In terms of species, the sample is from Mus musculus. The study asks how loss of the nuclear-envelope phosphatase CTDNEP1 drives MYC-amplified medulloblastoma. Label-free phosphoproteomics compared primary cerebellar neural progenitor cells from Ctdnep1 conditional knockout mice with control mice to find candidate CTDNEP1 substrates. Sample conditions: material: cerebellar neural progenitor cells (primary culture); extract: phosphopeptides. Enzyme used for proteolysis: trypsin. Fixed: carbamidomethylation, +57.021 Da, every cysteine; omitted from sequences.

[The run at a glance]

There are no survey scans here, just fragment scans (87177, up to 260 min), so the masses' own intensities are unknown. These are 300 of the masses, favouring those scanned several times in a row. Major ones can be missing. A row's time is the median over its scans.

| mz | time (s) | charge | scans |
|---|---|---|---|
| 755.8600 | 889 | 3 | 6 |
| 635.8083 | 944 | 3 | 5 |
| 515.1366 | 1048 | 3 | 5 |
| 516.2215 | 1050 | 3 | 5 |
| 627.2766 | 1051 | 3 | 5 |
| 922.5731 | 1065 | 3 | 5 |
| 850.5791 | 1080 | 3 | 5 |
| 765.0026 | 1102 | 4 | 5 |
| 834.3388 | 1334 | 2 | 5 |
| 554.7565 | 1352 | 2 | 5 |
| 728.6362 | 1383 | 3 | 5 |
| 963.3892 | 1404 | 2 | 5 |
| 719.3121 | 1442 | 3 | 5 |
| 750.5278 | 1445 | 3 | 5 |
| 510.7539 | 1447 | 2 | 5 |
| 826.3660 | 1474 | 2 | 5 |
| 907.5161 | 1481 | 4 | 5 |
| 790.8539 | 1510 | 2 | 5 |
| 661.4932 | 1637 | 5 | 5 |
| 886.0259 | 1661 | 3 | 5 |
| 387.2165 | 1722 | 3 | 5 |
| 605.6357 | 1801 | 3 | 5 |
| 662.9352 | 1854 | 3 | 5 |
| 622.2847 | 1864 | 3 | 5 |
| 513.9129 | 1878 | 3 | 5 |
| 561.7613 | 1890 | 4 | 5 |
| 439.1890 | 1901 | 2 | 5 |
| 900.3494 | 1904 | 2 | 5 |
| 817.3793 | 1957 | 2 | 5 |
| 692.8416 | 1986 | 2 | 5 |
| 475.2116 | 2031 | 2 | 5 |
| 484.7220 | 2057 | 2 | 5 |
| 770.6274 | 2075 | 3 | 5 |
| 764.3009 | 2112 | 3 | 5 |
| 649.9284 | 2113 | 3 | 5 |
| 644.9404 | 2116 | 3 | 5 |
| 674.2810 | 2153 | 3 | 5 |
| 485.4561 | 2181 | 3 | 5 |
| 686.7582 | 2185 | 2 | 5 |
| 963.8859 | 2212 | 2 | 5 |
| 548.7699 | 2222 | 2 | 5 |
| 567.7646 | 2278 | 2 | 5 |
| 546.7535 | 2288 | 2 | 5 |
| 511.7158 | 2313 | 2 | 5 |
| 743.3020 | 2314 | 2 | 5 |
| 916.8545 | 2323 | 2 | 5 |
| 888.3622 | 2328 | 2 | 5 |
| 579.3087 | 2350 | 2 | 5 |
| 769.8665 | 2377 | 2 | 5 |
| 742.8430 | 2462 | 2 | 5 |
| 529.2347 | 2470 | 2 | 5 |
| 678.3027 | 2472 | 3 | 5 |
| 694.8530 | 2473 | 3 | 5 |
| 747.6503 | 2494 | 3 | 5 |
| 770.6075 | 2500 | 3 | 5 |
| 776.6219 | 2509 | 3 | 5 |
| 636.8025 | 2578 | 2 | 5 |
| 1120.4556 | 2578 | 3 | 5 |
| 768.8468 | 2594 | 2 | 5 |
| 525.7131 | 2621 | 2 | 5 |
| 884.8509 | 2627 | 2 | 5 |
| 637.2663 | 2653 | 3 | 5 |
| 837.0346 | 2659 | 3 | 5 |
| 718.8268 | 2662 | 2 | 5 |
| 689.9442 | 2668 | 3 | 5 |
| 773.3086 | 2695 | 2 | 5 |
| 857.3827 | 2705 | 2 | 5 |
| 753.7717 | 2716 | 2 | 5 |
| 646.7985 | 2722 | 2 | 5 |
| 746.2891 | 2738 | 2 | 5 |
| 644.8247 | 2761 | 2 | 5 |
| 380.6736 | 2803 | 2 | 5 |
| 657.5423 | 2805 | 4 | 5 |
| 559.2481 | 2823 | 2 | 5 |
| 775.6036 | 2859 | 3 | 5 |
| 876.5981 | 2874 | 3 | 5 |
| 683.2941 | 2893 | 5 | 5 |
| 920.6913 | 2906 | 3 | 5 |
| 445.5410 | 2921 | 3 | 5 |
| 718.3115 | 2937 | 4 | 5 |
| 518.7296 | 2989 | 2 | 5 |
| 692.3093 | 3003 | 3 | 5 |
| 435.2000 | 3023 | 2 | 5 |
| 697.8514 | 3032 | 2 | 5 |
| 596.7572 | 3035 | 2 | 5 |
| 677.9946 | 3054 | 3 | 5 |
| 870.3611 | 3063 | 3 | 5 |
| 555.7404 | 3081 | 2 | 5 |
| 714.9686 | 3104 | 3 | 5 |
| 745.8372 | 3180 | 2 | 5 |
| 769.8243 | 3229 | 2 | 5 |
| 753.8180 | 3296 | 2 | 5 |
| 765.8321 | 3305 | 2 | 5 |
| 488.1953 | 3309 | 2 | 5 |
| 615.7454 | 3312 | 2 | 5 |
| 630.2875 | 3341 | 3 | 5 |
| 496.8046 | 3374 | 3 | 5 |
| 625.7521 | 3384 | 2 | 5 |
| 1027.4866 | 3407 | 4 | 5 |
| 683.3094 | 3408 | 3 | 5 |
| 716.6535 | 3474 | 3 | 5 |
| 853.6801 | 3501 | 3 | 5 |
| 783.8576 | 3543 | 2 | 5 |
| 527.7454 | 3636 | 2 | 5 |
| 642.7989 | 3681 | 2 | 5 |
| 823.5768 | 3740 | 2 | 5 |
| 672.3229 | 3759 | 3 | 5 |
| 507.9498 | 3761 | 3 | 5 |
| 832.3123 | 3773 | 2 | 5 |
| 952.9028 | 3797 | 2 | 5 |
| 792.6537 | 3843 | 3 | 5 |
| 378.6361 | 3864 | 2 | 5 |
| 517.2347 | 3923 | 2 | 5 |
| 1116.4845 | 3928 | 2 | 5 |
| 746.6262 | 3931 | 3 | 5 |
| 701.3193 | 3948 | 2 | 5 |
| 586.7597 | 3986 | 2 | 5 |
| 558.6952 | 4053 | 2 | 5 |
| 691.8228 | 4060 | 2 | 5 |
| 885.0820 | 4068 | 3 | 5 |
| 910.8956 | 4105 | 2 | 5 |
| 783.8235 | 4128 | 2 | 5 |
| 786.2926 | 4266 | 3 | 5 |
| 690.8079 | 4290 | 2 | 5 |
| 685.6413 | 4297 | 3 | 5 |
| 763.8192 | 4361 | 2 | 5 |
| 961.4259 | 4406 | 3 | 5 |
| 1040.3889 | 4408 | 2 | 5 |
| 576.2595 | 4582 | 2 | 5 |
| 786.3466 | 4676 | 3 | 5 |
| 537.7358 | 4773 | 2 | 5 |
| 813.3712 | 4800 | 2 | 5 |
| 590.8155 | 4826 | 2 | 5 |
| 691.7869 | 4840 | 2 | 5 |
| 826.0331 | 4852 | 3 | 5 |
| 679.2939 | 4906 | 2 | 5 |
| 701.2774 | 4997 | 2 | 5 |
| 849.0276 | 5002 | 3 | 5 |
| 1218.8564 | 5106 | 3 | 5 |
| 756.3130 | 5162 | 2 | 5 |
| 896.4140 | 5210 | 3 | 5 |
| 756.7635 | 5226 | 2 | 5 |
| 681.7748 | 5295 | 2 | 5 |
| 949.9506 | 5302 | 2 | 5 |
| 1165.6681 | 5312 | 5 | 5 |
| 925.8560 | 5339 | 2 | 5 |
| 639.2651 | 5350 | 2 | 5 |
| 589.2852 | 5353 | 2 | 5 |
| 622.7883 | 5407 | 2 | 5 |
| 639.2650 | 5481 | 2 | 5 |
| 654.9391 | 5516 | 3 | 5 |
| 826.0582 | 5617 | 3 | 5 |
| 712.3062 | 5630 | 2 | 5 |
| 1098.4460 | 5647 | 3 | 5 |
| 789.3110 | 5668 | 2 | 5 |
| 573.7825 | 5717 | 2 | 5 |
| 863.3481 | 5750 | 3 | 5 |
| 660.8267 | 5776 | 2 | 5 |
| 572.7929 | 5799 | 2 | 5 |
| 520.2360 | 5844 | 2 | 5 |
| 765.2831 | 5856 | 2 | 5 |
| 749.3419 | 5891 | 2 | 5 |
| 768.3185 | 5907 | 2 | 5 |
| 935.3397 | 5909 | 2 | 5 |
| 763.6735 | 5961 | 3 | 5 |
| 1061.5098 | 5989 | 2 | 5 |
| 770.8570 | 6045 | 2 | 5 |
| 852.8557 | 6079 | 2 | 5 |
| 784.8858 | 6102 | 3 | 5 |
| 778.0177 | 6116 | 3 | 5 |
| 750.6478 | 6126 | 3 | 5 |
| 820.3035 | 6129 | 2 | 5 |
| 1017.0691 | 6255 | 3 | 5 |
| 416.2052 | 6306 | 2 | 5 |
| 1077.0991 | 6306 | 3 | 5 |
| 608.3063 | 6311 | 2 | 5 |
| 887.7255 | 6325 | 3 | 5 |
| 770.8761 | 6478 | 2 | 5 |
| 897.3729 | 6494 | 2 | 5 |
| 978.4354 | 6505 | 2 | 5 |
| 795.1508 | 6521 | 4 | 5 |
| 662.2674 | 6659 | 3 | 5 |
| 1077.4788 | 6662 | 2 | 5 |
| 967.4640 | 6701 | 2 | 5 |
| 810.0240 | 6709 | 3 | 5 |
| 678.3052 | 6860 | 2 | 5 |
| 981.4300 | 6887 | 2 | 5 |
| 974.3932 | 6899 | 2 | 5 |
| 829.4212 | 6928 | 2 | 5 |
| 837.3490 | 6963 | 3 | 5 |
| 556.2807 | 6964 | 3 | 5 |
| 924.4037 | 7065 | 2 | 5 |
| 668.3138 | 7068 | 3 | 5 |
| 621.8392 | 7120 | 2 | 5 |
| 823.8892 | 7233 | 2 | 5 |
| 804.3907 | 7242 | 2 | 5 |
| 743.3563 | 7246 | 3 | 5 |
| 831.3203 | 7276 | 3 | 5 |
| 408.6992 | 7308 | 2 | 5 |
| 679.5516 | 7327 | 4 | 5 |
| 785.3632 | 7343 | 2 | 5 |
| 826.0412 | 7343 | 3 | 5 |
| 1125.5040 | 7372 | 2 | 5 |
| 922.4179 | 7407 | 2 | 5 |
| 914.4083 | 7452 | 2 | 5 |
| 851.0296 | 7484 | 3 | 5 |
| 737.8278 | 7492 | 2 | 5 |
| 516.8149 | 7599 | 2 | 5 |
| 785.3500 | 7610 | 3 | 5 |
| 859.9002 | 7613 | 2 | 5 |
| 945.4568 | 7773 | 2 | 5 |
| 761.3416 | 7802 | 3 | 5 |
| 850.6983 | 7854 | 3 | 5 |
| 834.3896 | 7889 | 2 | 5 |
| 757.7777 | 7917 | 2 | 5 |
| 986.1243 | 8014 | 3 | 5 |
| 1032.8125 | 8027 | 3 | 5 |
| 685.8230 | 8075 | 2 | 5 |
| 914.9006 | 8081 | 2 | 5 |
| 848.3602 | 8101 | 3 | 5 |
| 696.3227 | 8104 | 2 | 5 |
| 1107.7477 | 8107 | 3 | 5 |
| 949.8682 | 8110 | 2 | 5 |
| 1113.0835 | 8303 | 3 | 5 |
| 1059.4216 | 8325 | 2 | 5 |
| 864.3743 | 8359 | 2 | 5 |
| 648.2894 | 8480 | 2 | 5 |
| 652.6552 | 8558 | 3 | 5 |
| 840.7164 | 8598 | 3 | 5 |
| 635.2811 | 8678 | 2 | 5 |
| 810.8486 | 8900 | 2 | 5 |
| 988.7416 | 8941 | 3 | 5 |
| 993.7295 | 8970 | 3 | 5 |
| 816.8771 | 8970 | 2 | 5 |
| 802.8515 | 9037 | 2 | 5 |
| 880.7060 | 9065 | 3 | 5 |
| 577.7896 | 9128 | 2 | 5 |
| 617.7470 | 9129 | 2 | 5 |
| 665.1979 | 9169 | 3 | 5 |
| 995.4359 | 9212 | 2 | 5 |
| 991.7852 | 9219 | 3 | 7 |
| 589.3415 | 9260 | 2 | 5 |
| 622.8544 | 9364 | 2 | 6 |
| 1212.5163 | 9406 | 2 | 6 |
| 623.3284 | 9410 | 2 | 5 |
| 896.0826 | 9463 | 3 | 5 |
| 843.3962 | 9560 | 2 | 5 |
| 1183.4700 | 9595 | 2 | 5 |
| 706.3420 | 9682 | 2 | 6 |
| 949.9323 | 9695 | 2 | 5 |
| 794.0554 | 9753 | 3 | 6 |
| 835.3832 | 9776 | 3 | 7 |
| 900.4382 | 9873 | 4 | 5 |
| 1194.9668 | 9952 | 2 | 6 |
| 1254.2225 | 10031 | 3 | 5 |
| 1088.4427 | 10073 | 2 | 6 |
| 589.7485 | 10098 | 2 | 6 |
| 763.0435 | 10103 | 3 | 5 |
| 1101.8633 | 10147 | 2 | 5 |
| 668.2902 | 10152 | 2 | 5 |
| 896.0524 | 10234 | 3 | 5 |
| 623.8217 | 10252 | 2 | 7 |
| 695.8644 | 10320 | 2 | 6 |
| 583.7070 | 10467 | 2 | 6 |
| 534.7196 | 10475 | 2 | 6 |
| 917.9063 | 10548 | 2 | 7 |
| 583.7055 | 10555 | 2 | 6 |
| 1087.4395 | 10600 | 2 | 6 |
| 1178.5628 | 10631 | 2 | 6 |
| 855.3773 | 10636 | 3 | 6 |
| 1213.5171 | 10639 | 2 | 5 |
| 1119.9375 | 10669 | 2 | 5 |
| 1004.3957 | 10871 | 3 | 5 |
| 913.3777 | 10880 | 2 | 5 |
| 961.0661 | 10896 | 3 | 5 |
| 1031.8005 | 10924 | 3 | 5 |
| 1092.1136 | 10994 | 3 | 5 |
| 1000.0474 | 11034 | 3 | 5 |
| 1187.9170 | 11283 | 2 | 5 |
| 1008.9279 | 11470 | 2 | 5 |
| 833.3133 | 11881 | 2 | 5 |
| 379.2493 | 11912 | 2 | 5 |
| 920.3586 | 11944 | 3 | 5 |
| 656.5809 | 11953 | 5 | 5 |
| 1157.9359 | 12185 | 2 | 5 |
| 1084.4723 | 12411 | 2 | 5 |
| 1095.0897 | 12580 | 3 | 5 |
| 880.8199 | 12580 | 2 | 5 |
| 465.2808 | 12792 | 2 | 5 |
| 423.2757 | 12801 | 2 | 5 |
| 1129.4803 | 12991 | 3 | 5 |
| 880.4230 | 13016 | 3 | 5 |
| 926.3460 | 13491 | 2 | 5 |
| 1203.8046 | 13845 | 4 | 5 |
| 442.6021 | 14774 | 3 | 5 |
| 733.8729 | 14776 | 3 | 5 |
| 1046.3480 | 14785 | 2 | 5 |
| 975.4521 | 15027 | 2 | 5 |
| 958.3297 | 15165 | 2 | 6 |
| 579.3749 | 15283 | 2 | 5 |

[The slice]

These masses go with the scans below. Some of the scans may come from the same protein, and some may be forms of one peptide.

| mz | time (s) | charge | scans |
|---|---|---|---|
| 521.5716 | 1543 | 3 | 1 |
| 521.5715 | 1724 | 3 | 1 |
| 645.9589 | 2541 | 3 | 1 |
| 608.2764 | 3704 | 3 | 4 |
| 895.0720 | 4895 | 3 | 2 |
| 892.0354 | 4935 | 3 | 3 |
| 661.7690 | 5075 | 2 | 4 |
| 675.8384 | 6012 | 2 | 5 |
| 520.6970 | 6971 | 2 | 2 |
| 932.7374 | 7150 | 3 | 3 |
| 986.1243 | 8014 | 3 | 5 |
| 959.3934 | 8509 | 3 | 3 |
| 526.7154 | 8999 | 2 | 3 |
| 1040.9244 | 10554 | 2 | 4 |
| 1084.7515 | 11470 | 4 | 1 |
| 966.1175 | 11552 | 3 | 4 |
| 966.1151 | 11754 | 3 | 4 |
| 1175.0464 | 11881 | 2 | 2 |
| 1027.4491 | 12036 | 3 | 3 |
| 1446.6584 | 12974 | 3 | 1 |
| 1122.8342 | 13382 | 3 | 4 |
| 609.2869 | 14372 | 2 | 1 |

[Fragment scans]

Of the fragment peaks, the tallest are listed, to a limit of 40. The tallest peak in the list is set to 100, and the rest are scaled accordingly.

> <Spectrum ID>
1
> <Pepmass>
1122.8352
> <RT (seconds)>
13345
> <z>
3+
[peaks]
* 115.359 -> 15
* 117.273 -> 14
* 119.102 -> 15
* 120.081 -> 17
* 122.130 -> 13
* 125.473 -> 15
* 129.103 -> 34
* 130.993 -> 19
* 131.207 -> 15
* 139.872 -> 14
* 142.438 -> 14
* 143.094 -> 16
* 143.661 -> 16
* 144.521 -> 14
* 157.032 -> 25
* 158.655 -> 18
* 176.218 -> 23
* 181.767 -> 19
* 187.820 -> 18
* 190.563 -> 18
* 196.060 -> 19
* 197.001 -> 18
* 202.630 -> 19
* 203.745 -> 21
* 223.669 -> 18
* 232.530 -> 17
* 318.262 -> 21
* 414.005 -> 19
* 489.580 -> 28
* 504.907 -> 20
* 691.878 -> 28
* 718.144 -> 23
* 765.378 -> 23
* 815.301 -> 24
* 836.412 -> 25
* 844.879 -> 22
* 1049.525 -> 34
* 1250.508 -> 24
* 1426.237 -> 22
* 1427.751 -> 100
Ion assignments: 1427.751: y14; 1049.525: y10; 836.412: y8; 765.378: y7; 120.081: imm. F
What it could be:
1. DFKLS[Phospho]DAS[Phospho]PAEDEQFVPAPLNVAETSSSVR, 60%

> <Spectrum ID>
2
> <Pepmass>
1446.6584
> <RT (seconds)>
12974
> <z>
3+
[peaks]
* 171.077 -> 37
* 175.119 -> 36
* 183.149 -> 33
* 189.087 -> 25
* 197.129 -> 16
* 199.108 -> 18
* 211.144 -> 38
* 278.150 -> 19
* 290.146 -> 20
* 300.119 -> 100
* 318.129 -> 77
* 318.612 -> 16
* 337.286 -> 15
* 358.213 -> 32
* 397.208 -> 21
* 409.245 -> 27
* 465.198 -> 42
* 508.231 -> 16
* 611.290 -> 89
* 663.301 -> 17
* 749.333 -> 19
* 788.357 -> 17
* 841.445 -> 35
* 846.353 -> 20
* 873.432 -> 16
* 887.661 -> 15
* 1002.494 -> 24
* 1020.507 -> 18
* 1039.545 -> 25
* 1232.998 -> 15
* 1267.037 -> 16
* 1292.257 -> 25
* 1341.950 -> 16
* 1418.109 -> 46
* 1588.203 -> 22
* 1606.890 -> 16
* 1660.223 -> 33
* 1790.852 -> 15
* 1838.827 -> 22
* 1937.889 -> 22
Ion assignments: 300.119: b3-H2O; 611.290: y5; 318.129: b3; 1418.109: y26 2+; 465.198: b4; 211.144: internal PL; 171.077: b2-H2O; 175.119: y1; 183.149: internal PL-CO; 358.213: internal PLF; 409.245: internal PTPL; 189.087: b2; 1002.494: b9-H2O; 397.208: internal GPLE; 846.353: y14 2+; 290.146: y2; 199.108: internal PT; 1020.507: b9; 663.301: b6; 197.129: internal PV; 873.432: b8
What it could be:
1. TSEFPTPLFSGPLEPVACGSVISEGSPLTEQEESS[Phospho]PSHDR, 70%
2. TSEFPTPLFSGPLEPVACGSVISEGSPLTEQEES[Phospho]SPSHDR, 15%
Localization is not certain.

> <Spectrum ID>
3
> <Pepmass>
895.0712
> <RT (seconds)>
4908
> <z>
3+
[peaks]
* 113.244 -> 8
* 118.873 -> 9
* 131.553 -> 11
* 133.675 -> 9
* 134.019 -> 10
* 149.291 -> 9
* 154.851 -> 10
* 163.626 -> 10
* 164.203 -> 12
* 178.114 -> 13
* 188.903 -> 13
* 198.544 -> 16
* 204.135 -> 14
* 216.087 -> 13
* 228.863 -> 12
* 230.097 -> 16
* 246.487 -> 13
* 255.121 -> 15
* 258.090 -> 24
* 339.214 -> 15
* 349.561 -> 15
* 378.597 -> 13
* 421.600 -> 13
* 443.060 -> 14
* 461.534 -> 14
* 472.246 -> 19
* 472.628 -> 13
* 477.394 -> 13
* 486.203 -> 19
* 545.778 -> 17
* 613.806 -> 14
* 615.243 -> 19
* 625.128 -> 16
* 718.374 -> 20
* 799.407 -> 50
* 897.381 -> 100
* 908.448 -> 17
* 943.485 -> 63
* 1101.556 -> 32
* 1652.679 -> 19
Ion assignments: 897.381: b8; 943.485: y9; 799.407: b8-H3PO4; 1101.556: y11; 258.090: internal PC; 718.374: y7; 486.203: internal PCVE; 472.246: y9 2+; 615.243: internal PCVEE; 230.097: internal PC-CO; 339.214: b3-H3PO4; 204.135: y2
What it could be:
1. RIS[Phospho]SSSAQPCVEEASAPQDSLAQGK, 35%
2. RISSSS[Phospho]AQPCVEEASAPQDSLAQGK, 25%
3. RISSS[Phospho]SAQPCVEEASAPQDSLAQGK, 15%
4. RISS[Phospho]SSAQPCVEEASAPQDSLAQGK, 15%
Localization is not certain.

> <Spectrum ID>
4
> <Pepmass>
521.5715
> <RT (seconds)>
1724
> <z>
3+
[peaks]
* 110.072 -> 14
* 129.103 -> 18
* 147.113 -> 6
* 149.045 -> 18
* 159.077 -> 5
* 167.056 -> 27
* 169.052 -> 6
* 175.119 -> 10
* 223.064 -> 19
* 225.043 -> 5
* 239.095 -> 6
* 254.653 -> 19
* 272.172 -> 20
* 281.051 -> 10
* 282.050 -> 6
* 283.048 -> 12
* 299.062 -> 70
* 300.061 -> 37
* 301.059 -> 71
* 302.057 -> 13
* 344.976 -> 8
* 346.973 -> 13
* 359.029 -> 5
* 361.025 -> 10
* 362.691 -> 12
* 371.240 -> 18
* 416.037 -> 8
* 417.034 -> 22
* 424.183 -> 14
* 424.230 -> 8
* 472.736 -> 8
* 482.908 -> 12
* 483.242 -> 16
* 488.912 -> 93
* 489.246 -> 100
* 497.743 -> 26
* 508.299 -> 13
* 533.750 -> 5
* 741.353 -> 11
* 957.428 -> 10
Ion assignments: 489.246: parent-H3PO4 3+ isotope; 488.912: parent-H3PO4 3+; 272.172: y2; 254.653: y4 2+; 371.240: y3; 110.072: imm. H; 508.299: y4; 362.691: y6 2+; 741.353: b7-H3PO4; 957.428: b9-H3PO4; 175.119: y1; 159.077: b2
What it could be:
1. GTLRES[Phospho]DSEHVPR, 95%

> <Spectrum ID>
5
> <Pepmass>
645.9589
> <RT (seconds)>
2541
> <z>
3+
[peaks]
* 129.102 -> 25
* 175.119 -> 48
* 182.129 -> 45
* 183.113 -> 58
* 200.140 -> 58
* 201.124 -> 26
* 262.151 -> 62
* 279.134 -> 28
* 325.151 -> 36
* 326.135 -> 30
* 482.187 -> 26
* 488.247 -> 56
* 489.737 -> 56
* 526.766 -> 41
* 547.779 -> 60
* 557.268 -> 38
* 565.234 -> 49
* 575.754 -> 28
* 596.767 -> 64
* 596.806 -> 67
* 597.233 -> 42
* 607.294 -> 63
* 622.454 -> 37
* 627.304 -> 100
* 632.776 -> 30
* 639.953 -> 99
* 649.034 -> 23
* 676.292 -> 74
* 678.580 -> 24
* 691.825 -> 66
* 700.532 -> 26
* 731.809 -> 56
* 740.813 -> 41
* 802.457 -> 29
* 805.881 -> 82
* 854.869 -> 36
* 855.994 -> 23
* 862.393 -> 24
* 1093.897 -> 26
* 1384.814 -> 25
Ion assignments: 627.304: y11-H3PO4 2+; 639.953: parent-H2O 3+; 805.881: y14-H3PO4 2+; 676.292: y11 2+; 691.825: y12-H3PO4 2+; 262.151: y2; 200.140: a2; 731.809: y12-H2O 2+; 488.247: y4; 175.119: y1; 526.766: y9-H3PO4 2+; 740.813: y12 2+; 557.268: y5-H3PO4; 854.869: y14 2+; 325.151: b3-H2O; 632.776: y10 2+; 326.135: b3-NH3; 575.754: y9 2+
What it could be:
1. QVDLESNPQNRS[Phospho]PESR, 99%

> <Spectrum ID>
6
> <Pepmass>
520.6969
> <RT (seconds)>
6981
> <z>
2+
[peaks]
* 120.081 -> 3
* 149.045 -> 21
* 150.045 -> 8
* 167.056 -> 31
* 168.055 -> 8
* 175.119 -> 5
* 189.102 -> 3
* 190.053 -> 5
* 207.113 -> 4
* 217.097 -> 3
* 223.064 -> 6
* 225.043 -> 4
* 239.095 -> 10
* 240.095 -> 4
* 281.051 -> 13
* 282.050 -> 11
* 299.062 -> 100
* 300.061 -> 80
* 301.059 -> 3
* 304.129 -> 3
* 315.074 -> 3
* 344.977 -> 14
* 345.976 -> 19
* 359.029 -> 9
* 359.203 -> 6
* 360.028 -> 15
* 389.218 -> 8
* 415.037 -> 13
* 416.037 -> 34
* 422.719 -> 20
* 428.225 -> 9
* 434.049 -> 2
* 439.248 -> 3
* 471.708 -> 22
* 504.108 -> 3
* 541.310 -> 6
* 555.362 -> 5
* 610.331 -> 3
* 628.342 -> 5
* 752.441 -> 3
Ion assignments: 471.708: parent-H3PO4 2+; 428.225: y4-H3PO4; 541.310: y5-H3PO4; 359.203: y3; 175.119: y1; 628.342: y6-H3PO4; 120.081: imm. F; 304.129: b3-H3PO4; 315.074: b2; 217.097: b2-H3PO4
What it could be:
1. S[Phospho]FSIS[Phospho]PSR, 90%

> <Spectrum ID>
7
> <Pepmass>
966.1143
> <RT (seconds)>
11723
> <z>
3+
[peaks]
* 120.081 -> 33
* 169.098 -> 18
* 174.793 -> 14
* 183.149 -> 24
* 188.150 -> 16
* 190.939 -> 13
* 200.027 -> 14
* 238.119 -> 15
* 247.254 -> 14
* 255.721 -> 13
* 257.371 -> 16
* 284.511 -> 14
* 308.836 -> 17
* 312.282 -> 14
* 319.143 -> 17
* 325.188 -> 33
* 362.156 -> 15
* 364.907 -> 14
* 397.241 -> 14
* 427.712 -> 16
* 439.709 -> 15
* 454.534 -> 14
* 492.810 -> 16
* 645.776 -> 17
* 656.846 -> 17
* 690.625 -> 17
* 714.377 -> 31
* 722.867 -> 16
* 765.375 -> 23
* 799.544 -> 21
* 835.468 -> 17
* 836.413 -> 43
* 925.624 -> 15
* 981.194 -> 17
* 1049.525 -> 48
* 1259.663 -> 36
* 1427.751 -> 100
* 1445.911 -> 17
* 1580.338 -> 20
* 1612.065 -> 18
Ion assignments: 1427.751: y14; 1049.525: y10; 836.413: y8; 1259.663: y12; 325.188: internal PLN; 120.081: imm. F; 714.377: y14 2+; 765.375: y7; 656.846: y13-H2O 2+
What it could be:
1. LSDAS[Phospho]PAEDEQFVPAPLNVAETSSSVR, 45%
2. LS[Phospho]DASPAEDEQFVPAPLNVAETSSSVR, 10%
Localization is not certain.

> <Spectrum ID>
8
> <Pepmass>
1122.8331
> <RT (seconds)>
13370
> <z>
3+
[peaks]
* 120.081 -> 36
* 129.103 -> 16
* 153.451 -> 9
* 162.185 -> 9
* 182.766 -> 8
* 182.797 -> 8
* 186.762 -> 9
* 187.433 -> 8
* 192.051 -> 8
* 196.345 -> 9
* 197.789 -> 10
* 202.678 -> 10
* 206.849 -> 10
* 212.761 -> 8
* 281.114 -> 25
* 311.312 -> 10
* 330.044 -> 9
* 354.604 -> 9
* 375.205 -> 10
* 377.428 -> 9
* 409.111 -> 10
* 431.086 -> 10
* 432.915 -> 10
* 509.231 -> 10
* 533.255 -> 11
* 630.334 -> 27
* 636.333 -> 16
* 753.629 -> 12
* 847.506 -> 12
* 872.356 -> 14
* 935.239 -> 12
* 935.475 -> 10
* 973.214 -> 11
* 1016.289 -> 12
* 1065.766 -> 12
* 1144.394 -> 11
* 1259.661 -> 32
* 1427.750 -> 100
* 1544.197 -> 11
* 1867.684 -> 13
Ion assignments: 1427.750: y14; 120.081: imm. F; 1259.661: y12; 630.334: y12 2+; 636.333: y6; 1544.197: y28-NH3 2+; 935.475: y9; 375.205: internal QFV
What it could be:
1. DFKLS[Phospho]DAS[Phospho]PAEDEQFVPAPLNVAETSSSVR, 60%

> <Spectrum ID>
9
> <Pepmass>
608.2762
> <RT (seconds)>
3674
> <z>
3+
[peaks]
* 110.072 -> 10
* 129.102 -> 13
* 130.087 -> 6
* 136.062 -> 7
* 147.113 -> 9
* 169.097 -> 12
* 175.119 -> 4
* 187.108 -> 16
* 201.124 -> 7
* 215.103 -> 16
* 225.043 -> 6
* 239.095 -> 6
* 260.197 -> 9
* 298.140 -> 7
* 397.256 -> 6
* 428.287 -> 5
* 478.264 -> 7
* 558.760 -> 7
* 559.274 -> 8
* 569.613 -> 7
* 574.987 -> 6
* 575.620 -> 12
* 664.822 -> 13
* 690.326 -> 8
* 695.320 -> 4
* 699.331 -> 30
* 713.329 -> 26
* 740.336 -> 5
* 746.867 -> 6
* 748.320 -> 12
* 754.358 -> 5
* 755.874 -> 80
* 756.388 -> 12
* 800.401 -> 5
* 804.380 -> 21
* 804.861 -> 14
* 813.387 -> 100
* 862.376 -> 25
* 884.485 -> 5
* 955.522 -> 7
Ion assignments: 813.387: y14-H3PO4 2+; 755.874: y13-H3PO4 2+; 699.331: y12-H3PO4 2+; 862.376: y14 2+; 215.103: b2; 187.108: a2; 804.861: y13 2+; 129.102: y1-H2O; 664.822: y11 2+; 756.388: y6; 748.320: y12 2+; 575.620: parent-H3PO4 3+; 110.072: imm. H; 260.197: y2; 147.113: y1; 955.522: y8; 478.264: y8 2+; 397.256: y3; 130.087: y1-NH3; 884.485: y7
What it could be:
1. VDLS[Phospho]DEEAKETEHLK, 99%

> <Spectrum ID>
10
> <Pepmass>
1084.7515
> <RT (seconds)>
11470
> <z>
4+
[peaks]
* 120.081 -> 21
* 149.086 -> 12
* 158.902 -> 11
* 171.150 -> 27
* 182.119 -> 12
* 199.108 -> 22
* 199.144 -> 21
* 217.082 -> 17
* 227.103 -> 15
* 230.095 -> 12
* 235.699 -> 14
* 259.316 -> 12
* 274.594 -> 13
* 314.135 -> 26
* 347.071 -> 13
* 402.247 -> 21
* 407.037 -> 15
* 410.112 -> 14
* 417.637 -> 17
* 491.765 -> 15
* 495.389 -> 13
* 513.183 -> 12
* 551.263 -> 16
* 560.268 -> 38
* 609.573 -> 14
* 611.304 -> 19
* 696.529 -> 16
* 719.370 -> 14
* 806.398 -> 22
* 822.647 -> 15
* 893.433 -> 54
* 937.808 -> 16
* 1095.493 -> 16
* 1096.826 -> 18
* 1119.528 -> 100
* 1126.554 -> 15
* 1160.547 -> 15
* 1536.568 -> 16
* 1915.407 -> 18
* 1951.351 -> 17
Ion assignments: 1119.528: y10; 893.433: y8; 560.268: y10 2+; 171.150: a2; 314.135: internal EPS; 806.398: y7; 199.108: internal TP; 402.247: y3; 120.081: imm. F; 199.144: b2; 217.082: internal SE; 1095.493: y20-H3PO4 2+; 551.263: y10-H2O 2+; 227.103: internal EP; 719.370: y6
What it could be:
1. VVEPSETLTIVSETPTEVHPEPS[Phospho]PSTMDFPESSTTDVQR, 35%
2. VVEPSETLTIVSETPTEVHPEPSPS[Phospho]TMDFPESSTTDVQR, 5%
Localization is not certain.

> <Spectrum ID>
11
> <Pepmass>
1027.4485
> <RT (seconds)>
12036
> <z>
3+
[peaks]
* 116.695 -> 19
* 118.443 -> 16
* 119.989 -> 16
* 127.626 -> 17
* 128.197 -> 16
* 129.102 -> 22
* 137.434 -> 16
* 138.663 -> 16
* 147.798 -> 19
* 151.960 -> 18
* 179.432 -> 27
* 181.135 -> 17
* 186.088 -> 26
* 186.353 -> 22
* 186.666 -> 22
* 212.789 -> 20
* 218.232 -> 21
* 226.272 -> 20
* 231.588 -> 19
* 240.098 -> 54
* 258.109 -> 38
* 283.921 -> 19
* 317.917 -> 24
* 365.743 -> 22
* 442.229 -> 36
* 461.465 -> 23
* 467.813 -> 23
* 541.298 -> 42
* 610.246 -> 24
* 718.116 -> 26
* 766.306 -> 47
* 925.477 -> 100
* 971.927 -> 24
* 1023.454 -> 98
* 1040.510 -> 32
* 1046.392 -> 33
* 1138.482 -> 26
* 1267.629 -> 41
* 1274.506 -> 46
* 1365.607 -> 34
Ion assignments: 925.477: y8-H3PO4; 1023.454: y8; 240.098: internal EQ-H2O; 766.306: b13 2+; 1274.506: b11; 541.298: y5-H3PO4; 1267.629: y11-H3PO4; 258.109: internal EQ; 442.229: y4-H3PO4; 1365.607: y11; 1046.392: b9; 1040.510: y9-H3PO4; 186.088: internal NA; 1138.482: y9; 971.927: b17 2+; 129.102: y1-H2O
What it could be:
1. ENAEKDEDDVEQELANLDPTWVES[Phospho]PK, 90%

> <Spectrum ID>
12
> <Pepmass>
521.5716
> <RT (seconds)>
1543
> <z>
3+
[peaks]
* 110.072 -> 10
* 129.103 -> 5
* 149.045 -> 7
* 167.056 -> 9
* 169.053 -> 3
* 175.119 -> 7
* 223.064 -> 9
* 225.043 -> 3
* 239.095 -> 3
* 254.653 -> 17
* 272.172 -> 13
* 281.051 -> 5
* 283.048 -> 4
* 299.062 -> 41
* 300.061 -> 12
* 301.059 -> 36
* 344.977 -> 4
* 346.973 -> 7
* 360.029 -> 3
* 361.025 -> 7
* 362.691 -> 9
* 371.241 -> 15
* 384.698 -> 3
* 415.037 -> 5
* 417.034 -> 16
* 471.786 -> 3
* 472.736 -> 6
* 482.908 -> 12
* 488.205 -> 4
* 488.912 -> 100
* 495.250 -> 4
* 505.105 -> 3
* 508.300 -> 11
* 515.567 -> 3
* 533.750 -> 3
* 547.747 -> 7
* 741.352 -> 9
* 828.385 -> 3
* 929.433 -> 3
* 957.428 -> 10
Same precursor as scan 4, but 3 min earlier. The peaks in common include that scan's y1, y2, y3, y4, y4 2+ and y6 2+.
Ion assignments: 488.912: parent-H3PO4 3+; 254.653: y4 2+; 371.241: y3; 272.172: y2; 508.300: y4; 957.428: b9-H3PO4; 110.072: imm. H; 741.352: b7-H3PO4; 362.691: y6 2+; 175.119: y1; 547.747: b10-H3PO4 2+; 828.385: b8-H3PO4; 515.567: parent-H2O 3+
What it could be:
1. GTLRES[Phospho]DSEHVPR, 80%
2. GT[Phospho]LRESDSEHVPR, 15%
Localization is not certain.

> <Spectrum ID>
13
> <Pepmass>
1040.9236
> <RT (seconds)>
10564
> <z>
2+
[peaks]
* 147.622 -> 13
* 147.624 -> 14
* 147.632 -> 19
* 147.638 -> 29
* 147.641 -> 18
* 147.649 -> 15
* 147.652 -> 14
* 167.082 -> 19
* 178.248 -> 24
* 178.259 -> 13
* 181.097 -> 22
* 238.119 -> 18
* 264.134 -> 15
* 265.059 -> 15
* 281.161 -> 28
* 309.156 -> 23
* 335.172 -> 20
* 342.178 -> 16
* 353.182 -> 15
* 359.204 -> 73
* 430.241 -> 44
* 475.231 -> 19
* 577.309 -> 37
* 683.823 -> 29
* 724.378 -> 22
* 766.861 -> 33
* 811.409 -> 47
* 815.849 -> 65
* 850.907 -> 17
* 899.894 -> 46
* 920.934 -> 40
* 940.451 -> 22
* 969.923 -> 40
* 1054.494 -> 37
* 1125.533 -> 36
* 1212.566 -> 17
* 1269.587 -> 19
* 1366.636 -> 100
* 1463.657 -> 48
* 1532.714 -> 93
Ion assignments: 1366.636: y13; 1532.714: y15-H3PO4; 359.204: y3; 815.849: y15 2+; 811.409: y7; 899.894: y17 2+; 430.241: y4; 1054.494: y9; 577.309: y5; 1125.533: y10; 766.861: y15-H3PO4 2+; 683.823: y13 2+; 724.378: y6; 940.451: y8; 1269.587: y12; 1212.566: y11; 850.907: y17-H3PO4 2+; 342.178: y3-NH3; 265.059: b2-H2O; 353.182: b4-H3PO4
What it could be:
1. TT[Phospho]PAPS[Phospho]PGSANESFFAPSR, 90%
2. T[Phospho]TPAPS[Phospho]PGSANESFFAPSR, 10%
Localization is not certain.

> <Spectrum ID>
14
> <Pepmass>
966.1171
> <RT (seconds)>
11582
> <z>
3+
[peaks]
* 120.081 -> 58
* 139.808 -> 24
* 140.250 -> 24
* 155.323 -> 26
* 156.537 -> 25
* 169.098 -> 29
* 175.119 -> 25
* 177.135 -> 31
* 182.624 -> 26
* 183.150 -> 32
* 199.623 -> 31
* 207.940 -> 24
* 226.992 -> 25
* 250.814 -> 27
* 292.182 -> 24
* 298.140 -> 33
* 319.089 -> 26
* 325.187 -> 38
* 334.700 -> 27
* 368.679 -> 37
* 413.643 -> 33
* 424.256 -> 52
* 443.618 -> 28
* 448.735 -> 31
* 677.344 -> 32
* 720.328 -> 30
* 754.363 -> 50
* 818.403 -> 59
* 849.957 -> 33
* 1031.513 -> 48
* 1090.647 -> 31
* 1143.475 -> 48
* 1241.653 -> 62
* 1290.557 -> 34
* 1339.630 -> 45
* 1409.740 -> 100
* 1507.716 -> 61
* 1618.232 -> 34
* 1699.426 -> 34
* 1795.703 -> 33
Ion assignments: 1409.740: y14-H3PO4; 1241.653: y12-H3PO4; 1507.716: y14; 818.403: y8-H3PO4; 120.081: imm. F; 424.256: internal PLNV; 754.363: y14 2+; 1143.475: b11; 1031.513: y10-H3PO4; 1339.630: y12; 325.187: internal PLN; 1290.557: b12; 298.140: b3-H2O; 169.098: internal PA; 175.119: y1
What it could be:
1. LSDASPAEDEQFVPAPLNVAET[Phospho]SSSVR, 40%
2. LSDASPAEDEQFVPAPLNVAETS[Phospho]SSVR, 25%
3. LSDASPAEDEQFVPAPLNVAETSS[Phospho]SVR, 15%
4. LSDASPAEDEQFVPAPLNVAETSSS[Phospho]VR, 10%
Localization is not certain.

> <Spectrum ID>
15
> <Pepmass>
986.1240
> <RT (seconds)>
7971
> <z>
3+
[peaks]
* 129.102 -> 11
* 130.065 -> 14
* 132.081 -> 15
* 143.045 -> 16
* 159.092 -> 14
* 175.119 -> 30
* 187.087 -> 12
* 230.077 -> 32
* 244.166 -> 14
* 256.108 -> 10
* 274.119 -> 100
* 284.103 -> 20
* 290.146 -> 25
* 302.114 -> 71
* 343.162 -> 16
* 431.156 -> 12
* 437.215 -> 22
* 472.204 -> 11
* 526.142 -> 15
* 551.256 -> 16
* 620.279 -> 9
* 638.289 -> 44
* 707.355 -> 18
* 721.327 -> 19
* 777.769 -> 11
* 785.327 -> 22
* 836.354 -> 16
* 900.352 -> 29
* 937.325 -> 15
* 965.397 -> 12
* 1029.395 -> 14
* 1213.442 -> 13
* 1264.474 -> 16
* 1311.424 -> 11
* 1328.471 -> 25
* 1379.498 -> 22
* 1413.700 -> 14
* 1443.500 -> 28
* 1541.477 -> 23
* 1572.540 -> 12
Ion assignments: 230.077: b2; 707.355: y13 2+; 343.162: b3; 244.166: y2; 1413.700: y13; 159.092: imm. W; 129.102: y1-H2O; 472.204: b4
What it could be:
1. NDIEWGVLHQPSS[Phospho]PPAGSEESTWKPK, 50%
2. NDIEWGVLHQPS[Phospho]SPPAGSEESTWKPK, 10%
Localization is not certain.

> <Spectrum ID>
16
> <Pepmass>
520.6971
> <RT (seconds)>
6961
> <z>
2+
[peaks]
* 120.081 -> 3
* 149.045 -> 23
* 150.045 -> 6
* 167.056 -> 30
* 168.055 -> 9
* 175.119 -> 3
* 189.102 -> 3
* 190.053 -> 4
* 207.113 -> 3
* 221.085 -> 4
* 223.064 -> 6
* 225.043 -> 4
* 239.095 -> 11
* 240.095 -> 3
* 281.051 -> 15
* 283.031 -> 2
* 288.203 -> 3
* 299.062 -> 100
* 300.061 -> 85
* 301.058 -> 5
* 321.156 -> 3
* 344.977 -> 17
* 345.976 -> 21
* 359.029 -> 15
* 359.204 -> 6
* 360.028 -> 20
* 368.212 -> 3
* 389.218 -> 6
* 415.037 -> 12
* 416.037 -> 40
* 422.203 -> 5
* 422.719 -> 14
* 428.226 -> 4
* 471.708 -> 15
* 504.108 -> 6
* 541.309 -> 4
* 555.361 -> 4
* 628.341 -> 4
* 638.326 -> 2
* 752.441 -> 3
Ion assignments: 471.708: parent-H3PO4 2+; 359.204: y3; 541.309: y5-H3PO4; 428.226: y4-H3PO4; 628.341: y6-H3PO4; 175.119: y1; 120.081: imm. F
What it could be:
1. S[Phospho]FSIS[Phospho]PSR, 85%

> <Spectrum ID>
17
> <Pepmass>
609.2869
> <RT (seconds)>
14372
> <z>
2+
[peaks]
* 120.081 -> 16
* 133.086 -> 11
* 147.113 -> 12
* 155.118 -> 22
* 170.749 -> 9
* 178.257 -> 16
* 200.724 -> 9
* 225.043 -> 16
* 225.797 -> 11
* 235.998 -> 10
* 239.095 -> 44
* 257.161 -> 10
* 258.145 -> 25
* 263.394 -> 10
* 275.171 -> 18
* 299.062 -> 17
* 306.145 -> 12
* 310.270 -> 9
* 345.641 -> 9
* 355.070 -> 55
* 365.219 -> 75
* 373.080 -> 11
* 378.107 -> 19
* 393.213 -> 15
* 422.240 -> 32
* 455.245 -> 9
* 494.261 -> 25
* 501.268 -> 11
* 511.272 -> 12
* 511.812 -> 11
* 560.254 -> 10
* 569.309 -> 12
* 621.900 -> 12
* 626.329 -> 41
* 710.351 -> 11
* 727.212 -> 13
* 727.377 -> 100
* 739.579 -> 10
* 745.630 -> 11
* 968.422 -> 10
Ion assignments: 727.377: y6; 626.329: y5; 422.240: y3; 258.145: y2-NH3; 494.261: b5-H3PO4; 378.107: b3; 275.171: y2; 120.081: imm. F; 393.213: b4-H3PO4; 147.113: y1; 306.145: internal TGF; 569.309: y4; 710.351: y6-NH3; 257.161: y2-H2O; 455.245: y8-H3PO4 2+
What it could be:
1. [Gln->pyro-Glu]-QVS[Phospho]ITGFFQK, 99%

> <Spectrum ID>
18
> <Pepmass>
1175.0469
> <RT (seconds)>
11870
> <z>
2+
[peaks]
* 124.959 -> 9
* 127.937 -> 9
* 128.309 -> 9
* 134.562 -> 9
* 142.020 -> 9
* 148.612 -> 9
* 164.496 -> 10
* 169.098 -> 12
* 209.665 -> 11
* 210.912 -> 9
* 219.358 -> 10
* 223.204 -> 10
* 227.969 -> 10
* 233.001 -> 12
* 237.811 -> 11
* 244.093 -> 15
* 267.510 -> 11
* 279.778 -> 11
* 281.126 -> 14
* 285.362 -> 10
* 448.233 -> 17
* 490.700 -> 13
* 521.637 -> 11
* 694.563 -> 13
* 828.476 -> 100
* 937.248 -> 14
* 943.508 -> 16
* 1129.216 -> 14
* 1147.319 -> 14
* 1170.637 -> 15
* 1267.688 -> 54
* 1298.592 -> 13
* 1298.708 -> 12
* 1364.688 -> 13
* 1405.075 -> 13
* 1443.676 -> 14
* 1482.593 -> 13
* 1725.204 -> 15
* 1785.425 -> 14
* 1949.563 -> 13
Ion assignments: 828.476: y7; 1267.688: y11; 448.233: y3; 943.508: y8; 244.093: b2; 1170.637: y10; 1364.688: y12-H2O
What it could be:
1. ENTQVS[Phospho]VEDPLNDPALVCIR, 65%
2. ENT[Phospho]QVSVEDPLNDPALVCIR, 20%
Localization is not certain.

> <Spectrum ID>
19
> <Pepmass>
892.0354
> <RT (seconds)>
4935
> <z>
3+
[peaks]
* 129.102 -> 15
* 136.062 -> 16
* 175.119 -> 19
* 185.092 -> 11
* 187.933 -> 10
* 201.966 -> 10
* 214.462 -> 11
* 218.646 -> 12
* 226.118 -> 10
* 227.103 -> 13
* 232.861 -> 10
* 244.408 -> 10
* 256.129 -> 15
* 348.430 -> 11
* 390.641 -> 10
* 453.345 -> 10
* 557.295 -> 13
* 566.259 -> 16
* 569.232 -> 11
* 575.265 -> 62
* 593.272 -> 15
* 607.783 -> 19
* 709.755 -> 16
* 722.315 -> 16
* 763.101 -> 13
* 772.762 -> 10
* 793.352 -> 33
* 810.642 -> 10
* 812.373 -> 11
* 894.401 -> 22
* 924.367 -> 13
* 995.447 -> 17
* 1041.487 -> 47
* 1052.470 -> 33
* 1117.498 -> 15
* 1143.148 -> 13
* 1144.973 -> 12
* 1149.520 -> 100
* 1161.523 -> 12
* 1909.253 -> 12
Ion assignments: 1149.520: y11; 575.265: y11 2+; 1041.487: y20-H3PO4 2+; 1052.470: y10; 793.352: y7; 894.401: y8; 175.119: y1; 995.447: y9; 566.259: y11-H2O 2+; 722.315: y6; 256.129: internal PGT; 593.272: y5; 227.103: internal PE; 226.118: internal PQ
What it could be:
1. TS[Phospho]PEPQRENAS[Phospho]PAPGTTAEEAMSR, 80%
2. T[Phospho]SPEPQRENAS[Phospho]PAPGTTAEEAMSR, 10%
Localization is not certain.

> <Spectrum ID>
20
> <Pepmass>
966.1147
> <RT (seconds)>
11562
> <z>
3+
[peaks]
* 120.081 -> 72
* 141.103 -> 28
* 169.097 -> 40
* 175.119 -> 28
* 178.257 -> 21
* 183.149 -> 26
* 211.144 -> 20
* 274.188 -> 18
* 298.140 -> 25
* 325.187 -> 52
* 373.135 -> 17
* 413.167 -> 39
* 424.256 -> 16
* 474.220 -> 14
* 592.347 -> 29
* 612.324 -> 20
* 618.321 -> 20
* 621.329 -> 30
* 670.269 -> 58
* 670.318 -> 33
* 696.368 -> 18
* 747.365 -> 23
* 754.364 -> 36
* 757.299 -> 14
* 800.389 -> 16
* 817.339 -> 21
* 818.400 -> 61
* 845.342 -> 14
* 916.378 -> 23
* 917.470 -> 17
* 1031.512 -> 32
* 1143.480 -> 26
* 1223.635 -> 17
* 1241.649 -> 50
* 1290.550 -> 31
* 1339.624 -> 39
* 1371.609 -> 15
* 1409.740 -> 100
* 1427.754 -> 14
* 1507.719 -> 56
Ion assignments: 1409.740: y14-H3PO4; 120.081: imm. F; 818.400: y8-H3PO4; 670.269: internal PAEDEQ; 1507.719: y14; 325.187: internal PLN; 1241.649: y12-H3PO4; 169.097: internal PA; 1339.624: y12; 413.167: internal PAED; 754.364: y14 2+; 670.318: y12 2+; 1031.512: y10-H3PO4; 1290.550: b12; 621.329: y12-H3PO4 2+; 592.347: internal PAPLNV; 141.103: internal PA-CO; 175.119: y1; 183.149: internal PL-CO; 1143.480: b11; 298.140: b3-H2O; 916.378: y8; 747.365: y7-H3PO4; 618.321: y6-H3PO4; 211.144: internal PL; 274.188: y2; 373.135: internal DEQ; 917.470: y9-H3PO4; 424.256: internal PLNV; 1371.609: b13-H2O; 474.220: b5; 845.342: y7
What it could be:
1. LSDASPAEDEQFVPAPLNVAETS[Phospho]SSVR, 35%
2. LSDASPAEDEQFVPAPLNVAETSSS[Phospho]VR, 25%
3. LSDASPAEDEQFVPAPLNVAETSS[Phospho]SVR, 15%
4. LSDASPAEDEQFVPAPLNVAET[Phospho]SSSVR, 15%
Localization is not certain.

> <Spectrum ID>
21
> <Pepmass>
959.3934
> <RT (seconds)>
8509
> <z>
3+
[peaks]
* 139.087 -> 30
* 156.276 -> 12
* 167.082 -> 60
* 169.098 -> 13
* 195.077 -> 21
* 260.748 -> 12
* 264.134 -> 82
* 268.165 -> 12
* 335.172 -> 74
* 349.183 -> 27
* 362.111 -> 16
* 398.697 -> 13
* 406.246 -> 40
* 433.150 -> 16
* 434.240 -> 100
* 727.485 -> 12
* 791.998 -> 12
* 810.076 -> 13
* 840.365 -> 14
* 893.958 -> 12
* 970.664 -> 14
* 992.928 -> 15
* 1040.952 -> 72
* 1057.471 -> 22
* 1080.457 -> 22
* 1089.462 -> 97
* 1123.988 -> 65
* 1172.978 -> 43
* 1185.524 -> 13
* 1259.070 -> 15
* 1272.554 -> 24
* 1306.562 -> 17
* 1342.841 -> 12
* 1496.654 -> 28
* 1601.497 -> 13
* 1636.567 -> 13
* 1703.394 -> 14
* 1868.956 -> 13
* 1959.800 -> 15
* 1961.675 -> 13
Ion assignments: 434.240: b5-H3PO4; 264.134: b3-H3PO4; 335.172: b4-H3PO4; 1040.952: y19 2+; 1123.988: y21-H3PO4 2+; 167.082: b2-H3PO4; 1172.978: y21 2+; 1496.654: y13; 349.183: y3; 1272.554: y11; 1057.471: y9; 1306.562: y24 2+; 362.111: b3; 433.150: b4; 1185.524: y10; 169.098: internal PA; 268.165: internal PAV
What it could be:
1. S[Phospho]PPAVPS[Phospho]PPSSTDHSSQFANFNDSSR, 85%

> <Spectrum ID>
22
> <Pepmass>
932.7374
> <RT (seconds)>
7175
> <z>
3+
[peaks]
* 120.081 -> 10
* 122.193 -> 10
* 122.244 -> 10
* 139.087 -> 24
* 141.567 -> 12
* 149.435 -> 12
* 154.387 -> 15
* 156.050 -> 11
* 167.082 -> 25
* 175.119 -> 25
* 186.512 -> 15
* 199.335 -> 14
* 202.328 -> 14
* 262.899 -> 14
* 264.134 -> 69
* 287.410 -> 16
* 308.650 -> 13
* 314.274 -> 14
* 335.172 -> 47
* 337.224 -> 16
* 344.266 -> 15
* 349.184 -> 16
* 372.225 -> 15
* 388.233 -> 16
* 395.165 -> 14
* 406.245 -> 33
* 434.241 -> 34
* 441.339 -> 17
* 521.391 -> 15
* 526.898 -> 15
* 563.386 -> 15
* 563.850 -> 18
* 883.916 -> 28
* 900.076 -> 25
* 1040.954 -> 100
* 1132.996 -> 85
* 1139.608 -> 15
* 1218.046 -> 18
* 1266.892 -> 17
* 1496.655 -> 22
Relative to scan 21, the neutral mass is about 79.97 Da lighter. Shared peaks include scan 21's y3, y13 and y19 2+. Shifted by that mass, divided by the ion's charge: scan 21's y21 2+ to 1132.996.
Ion assignments: 1040.954: y19 2+; 1132.996: y21 2+; 264.134: b3-H3PO4; 335.172: b4-H3PO4; 434.241: b5-H3PO4; 167.082: b2-H3PO4; 175.119: y1; 900.076: parent-H3PO4 3+; 1496.655: y13; 1218.046: y23 2+; 349.184: y3; 120.081: imm. F
What it could be:
1. S[Phospho]PPAVPSPPSSTDHSSQFANFNDSSR, 90%

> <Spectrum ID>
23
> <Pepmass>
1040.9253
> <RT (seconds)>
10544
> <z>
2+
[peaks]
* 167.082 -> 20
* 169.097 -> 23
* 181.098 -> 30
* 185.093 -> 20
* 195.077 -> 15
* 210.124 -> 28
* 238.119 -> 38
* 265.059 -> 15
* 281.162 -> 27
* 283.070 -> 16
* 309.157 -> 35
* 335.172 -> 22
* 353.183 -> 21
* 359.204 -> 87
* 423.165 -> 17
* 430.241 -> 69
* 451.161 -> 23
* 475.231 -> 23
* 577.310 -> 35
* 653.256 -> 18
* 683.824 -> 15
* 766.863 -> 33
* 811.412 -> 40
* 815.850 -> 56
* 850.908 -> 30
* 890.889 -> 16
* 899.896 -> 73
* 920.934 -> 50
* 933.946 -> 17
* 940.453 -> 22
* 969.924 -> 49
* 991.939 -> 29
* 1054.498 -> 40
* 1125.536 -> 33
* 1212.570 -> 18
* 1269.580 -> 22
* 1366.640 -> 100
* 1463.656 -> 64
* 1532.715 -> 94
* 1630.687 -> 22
Same precursor as scan 13 and at about the same time. The peaks in common include scan 13's y9, y10, y11, y12, y13, y13 2+, y15 2+ and y17 2+.
Ion assignments: 1366.640: y13; 1532.715: y15-H3PO4; 359.204: y3; 899.896: y17 2+; 430.241: y4; 815.850: y15 2+; 1054.498: y9; 811.412: y7; 577.310: y5; 1125.536: y10; 766.863: y15-H3PO4 2+; 850.908: y17-H3PO4 2+; 991.939: parent-H3PO4 2+; 451.161: b4; 169.097: internal PA; 1630.687: y15; 1269.580: y12; 940.453: y8; 353.183: b4-H3PO4; 185.093: b2-H3PO4; 1212.570: y11; 423.165: a4; 890.889: y17-H2O 2+; 283.070: b2; 683.824: y13 2+; 265.059: b2-H2O
What it could be:
1. TT[Phospho]PAPS[Phospho]PGSANESFFAPSR, 90%
2. T[Phospho]TPAPS[Phospho]PGSANESFFAPSR, 5%
Localization is not certain.

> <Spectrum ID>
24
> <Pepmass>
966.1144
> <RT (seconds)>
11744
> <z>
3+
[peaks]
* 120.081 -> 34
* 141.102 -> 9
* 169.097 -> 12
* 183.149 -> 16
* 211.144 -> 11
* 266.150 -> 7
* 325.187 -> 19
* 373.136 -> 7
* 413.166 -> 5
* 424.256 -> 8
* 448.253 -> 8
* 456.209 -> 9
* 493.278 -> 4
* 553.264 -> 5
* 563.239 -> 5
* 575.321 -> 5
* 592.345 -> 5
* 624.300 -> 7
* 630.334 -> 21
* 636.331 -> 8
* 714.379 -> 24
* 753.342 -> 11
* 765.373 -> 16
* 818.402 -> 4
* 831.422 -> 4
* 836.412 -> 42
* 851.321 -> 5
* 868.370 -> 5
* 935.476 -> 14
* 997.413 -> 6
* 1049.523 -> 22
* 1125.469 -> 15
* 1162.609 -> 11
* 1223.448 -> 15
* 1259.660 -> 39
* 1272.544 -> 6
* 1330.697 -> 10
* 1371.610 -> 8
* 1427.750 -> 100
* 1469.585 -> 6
Ion assignments: 1427.750: y14; 836.412: y8; 1259.660: y12; 120.081: imm. F; 714.379: y14 2+; 1049.523: y10; 630.334: y12 2+; 325.187: internal PLN; 183.149: internal PL-CO; 765.373: y7; 1125.469: b11-H3PO4; 1223.448: b11; 935.476: y9; 169.097: internal PA; 1162.609: y11; 753.342: b8-H3PO4; 211.144: internal PL; 1330.697: y13; 456.209: b5-H3PO4; 141.102: internal PA-CO; 1371.610: b13-H3PO4; 636.331: y6; 424.256: internal PLNV; 448.253: y4; 266.150: internal PAP; 624.300: b7-H3PO4; 373.136: internal DEQ; 1469.585: b13; 1272.544: b12-H3PO4; 997.413: b10-H3PO4; 413.166: internal PAED; 851.321: b8; 592.345: internal PAPLNV; 868.370: b9-H3PO4; 553.264: b6-H3PO4; 818.402: y8-H2O; 493.278: internal PAPLN
What it could be:
1. LSDAS[Phospho]PAEDEQFVPAPLNVAETSSSVR, 85%
2. LS[Phospho]DASPAEDEQFVPAPLNVAETSSSVR, 15%
Localization is not certain.

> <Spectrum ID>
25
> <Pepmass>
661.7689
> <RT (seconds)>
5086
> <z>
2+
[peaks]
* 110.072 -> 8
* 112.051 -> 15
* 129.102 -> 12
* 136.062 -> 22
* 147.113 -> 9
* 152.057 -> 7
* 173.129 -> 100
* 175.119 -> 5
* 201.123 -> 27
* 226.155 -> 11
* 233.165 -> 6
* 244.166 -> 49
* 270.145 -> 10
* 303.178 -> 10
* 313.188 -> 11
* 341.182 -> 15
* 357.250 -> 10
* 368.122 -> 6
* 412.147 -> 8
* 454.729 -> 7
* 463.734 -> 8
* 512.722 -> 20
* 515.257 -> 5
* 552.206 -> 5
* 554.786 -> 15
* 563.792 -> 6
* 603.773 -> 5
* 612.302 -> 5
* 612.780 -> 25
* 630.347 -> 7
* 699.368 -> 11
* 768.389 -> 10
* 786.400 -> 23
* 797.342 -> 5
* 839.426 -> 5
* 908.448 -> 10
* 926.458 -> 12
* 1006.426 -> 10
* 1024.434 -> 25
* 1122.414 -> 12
Ion assignments: 173.129: a2; 244.166: y2; 201.123: b2; 612.780: parent-H3PO4 2+; 1024.434: y10-H3PO4; 786.400: y8-H3PO4; 512.722: y10-H3PO4 2+; 341.182: b4-H3PO4; 1122.414: y10; 129.102: y1-H2O; 699.368: y7-H3PO4; 226.155: y2-H2O; 357.250: y3; 270.145: b3-H3PO4; 147.113: y1; 630.347: y6; 368.122: b3; 797.342: y7
What it could be:
1. TVS[Phospho]ASS[Phospho]TGDLPK, 95%

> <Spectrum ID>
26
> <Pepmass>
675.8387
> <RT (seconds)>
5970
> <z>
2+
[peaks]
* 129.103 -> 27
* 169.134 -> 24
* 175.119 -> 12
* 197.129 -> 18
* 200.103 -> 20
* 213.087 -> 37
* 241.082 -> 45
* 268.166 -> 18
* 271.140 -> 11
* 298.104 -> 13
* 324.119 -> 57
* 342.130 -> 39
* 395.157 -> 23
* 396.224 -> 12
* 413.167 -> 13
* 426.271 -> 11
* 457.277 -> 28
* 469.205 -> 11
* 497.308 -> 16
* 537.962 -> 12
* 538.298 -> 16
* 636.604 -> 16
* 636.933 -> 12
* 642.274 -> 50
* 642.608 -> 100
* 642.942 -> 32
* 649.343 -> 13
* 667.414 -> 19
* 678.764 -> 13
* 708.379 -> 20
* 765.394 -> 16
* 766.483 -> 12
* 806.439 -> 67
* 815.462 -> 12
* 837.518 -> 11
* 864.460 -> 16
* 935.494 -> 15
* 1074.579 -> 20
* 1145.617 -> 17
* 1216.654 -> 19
Ion assignments: 129.103: y1-H2O; 667.414: y7-H3PO4; 497.308: y5-H3PO4; 765.394: y7; 864.460: y8; 935.494: y9; 766.483: y8-H3PO4; 469.205: b5-H2O; 837.518: y9-H3PO4; 426.271: y4-H3PO4
What it could be:
1. ESAQAVAVALS[Phospho]PK, 90%

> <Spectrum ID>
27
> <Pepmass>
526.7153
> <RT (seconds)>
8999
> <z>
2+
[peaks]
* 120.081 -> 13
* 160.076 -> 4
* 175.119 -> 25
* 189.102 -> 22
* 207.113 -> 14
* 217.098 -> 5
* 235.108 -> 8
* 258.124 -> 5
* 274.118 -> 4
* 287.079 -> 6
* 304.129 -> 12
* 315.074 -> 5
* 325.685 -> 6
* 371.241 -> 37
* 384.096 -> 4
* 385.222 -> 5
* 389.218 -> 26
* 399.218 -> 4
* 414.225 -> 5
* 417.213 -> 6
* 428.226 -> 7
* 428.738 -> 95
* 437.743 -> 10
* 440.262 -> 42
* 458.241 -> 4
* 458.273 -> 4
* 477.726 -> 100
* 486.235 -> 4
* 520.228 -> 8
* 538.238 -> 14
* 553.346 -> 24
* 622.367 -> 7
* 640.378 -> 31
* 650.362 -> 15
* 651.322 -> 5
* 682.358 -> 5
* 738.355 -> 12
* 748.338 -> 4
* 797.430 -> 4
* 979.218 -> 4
Ion assignments: 477.726: parent-H3PO4 2+; 440.262: y4-H3PO4; 371.241: y3; 640.378: y6-H3PO4; 175.119: y1; 553.346: y5-H3PO4; 207.113: internal FS-CO; 538.238: y4; 120.081: imm. F; 304.129: b3-H3PO4; 738.355: y6; 520.228: y4-H2O; 235.108: internal FS; 287.079: a2; 417.213: b4-H3PO4; 217.098: b2-H3PO4; 315.074: b2; 651.322: y5; 384.096: b3-H2O
What it could be:
1. S[Phospho]FSIS[Phospho]PVR, 99%

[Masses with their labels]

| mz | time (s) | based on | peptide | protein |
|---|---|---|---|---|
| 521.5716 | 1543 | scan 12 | GTLRES[Phospho]DSEHVPR (site uncertain) | Ktn1 |
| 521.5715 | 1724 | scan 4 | GTLRES[Phospho]DSEHVPR | Ktn1 |
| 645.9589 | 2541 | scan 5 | QVDLESNPQNRS[Phospho]PESR | Helz |
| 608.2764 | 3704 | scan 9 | VDLS[Phospho]DEEAKETEHLK | Pold3 |
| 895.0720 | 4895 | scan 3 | RIS[Phospho]SSSAQPCVEEASAPQDSLAQGK (site uncertain) | Helz |
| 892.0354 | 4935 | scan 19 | TS[Phospho]PEPQRENAS[Phospho]PAPGTTAEEAMSR (site uncertain) | Bag6 |
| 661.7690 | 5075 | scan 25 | TVS[Phospho]ASS[Phospho]TGDLPK | Srpk2 |
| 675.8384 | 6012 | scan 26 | ESAQAVAVALS[Phospho]PK | Son |
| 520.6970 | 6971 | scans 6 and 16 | S[Phospho]FSIS[Phospho]PSR | Son |
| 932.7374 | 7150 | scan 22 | S[Phospho]PPAVPSPPSSTDHSSQFANFNDSSR | Helz |
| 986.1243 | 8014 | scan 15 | NDIEWGVLHQPSS[Phospho]PPAGSEESTWKPK (uncertain) | Mid1ip1, if the peptide is right |
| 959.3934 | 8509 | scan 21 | S[Phospho]PPAVPS[Phospho]PPSSTDHSSQFANFNDSSR | Helz |
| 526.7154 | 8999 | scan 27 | S[Phospho]FSIS[Phospho]PVR | Son |
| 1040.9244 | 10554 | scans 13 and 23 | TT[Phospho]PAPS[Phospho]PGSANESFFAPSR (site uncertain) | Mid1ip1 |
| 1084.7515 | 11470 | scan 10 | VVEPSETLTIVSETPTEVHPEPS[Phospho]PSTMDFPESSTTDVQR (only a guess) | Son, if the peptide is right |
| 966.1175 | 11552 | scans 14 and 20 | LSDASPAEDEQFVPAPLNVAET[Phospho]SSSVR (site uncertain) | Ktn1 |
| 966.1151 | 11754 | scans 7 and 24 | LSDAS[Phospho]PAEDEQFVPAPLNVAETSSSVR (site uncertain) | Ktn1 |
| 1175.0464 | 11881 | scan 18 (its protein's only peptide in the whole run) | ENTQVS[Phospho]VEDPLNDPALVCIR (site uncertain) | Tmem117 (rests on one peptide) |
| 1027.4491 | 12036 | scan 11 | ENAEKDEDDVEQELANLDPTWVES[Phospho]PK | Srpk2 |
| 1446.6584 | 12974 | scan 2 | TSEFPTPLFSGPLEPVACGSVISEGSPLTEQEESS[Phospho]PSHDR (site uncertain) | Srpk2 |
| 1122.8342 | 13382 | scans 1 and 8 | DFKLS[Phospho]DAS[Phospho]PAEDEQFVPAPLNVAETSSSVR (uncertain) | Ktn1, if the peptide is right |
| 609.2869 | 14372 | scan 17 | [Gln->pyro-Glu]-QVS[Phospho]ITGFFQK | Pold3 |

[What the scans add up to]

- Scans 2, 11 and 25: 3 peptides of SRSF protein kinase 2 (Srpk2, O54781). These scans cover residues 355-380, 443-482 and 485-496 of its 681 residues.
- Scans 3, 5, 21 and 22: 3 peptides of Probable helicase with zinc finger domain (Helz, Q6DFV5). These scans cover residues 1306-1321, 1636-1661 and 1783-1807 of its 1964 residues.
- Scans 4, 12, 14, 20 and 24: 2 peptides of Kinectin (Ktn1, Q61595). These scans cover residues 70-82 and 86-112 of its 1327 residues. Scans 1, 7 and 8 may belong here too.
- Scans 6, 16, 26 and 27: 3 peptides of Protein SON (Son, Q9QX47). These scans cover residues 1713-1725, 1973-1980 and 2027-2034 of its 2444 residues. Scan 10 may belong here too.
- Scans 9 and 17: 2 peptides of DNA polymerase delta subunit 3 (Pold3, Q9EQ28). These scans cover residues 303-317 and 452-461 of its 462 residues.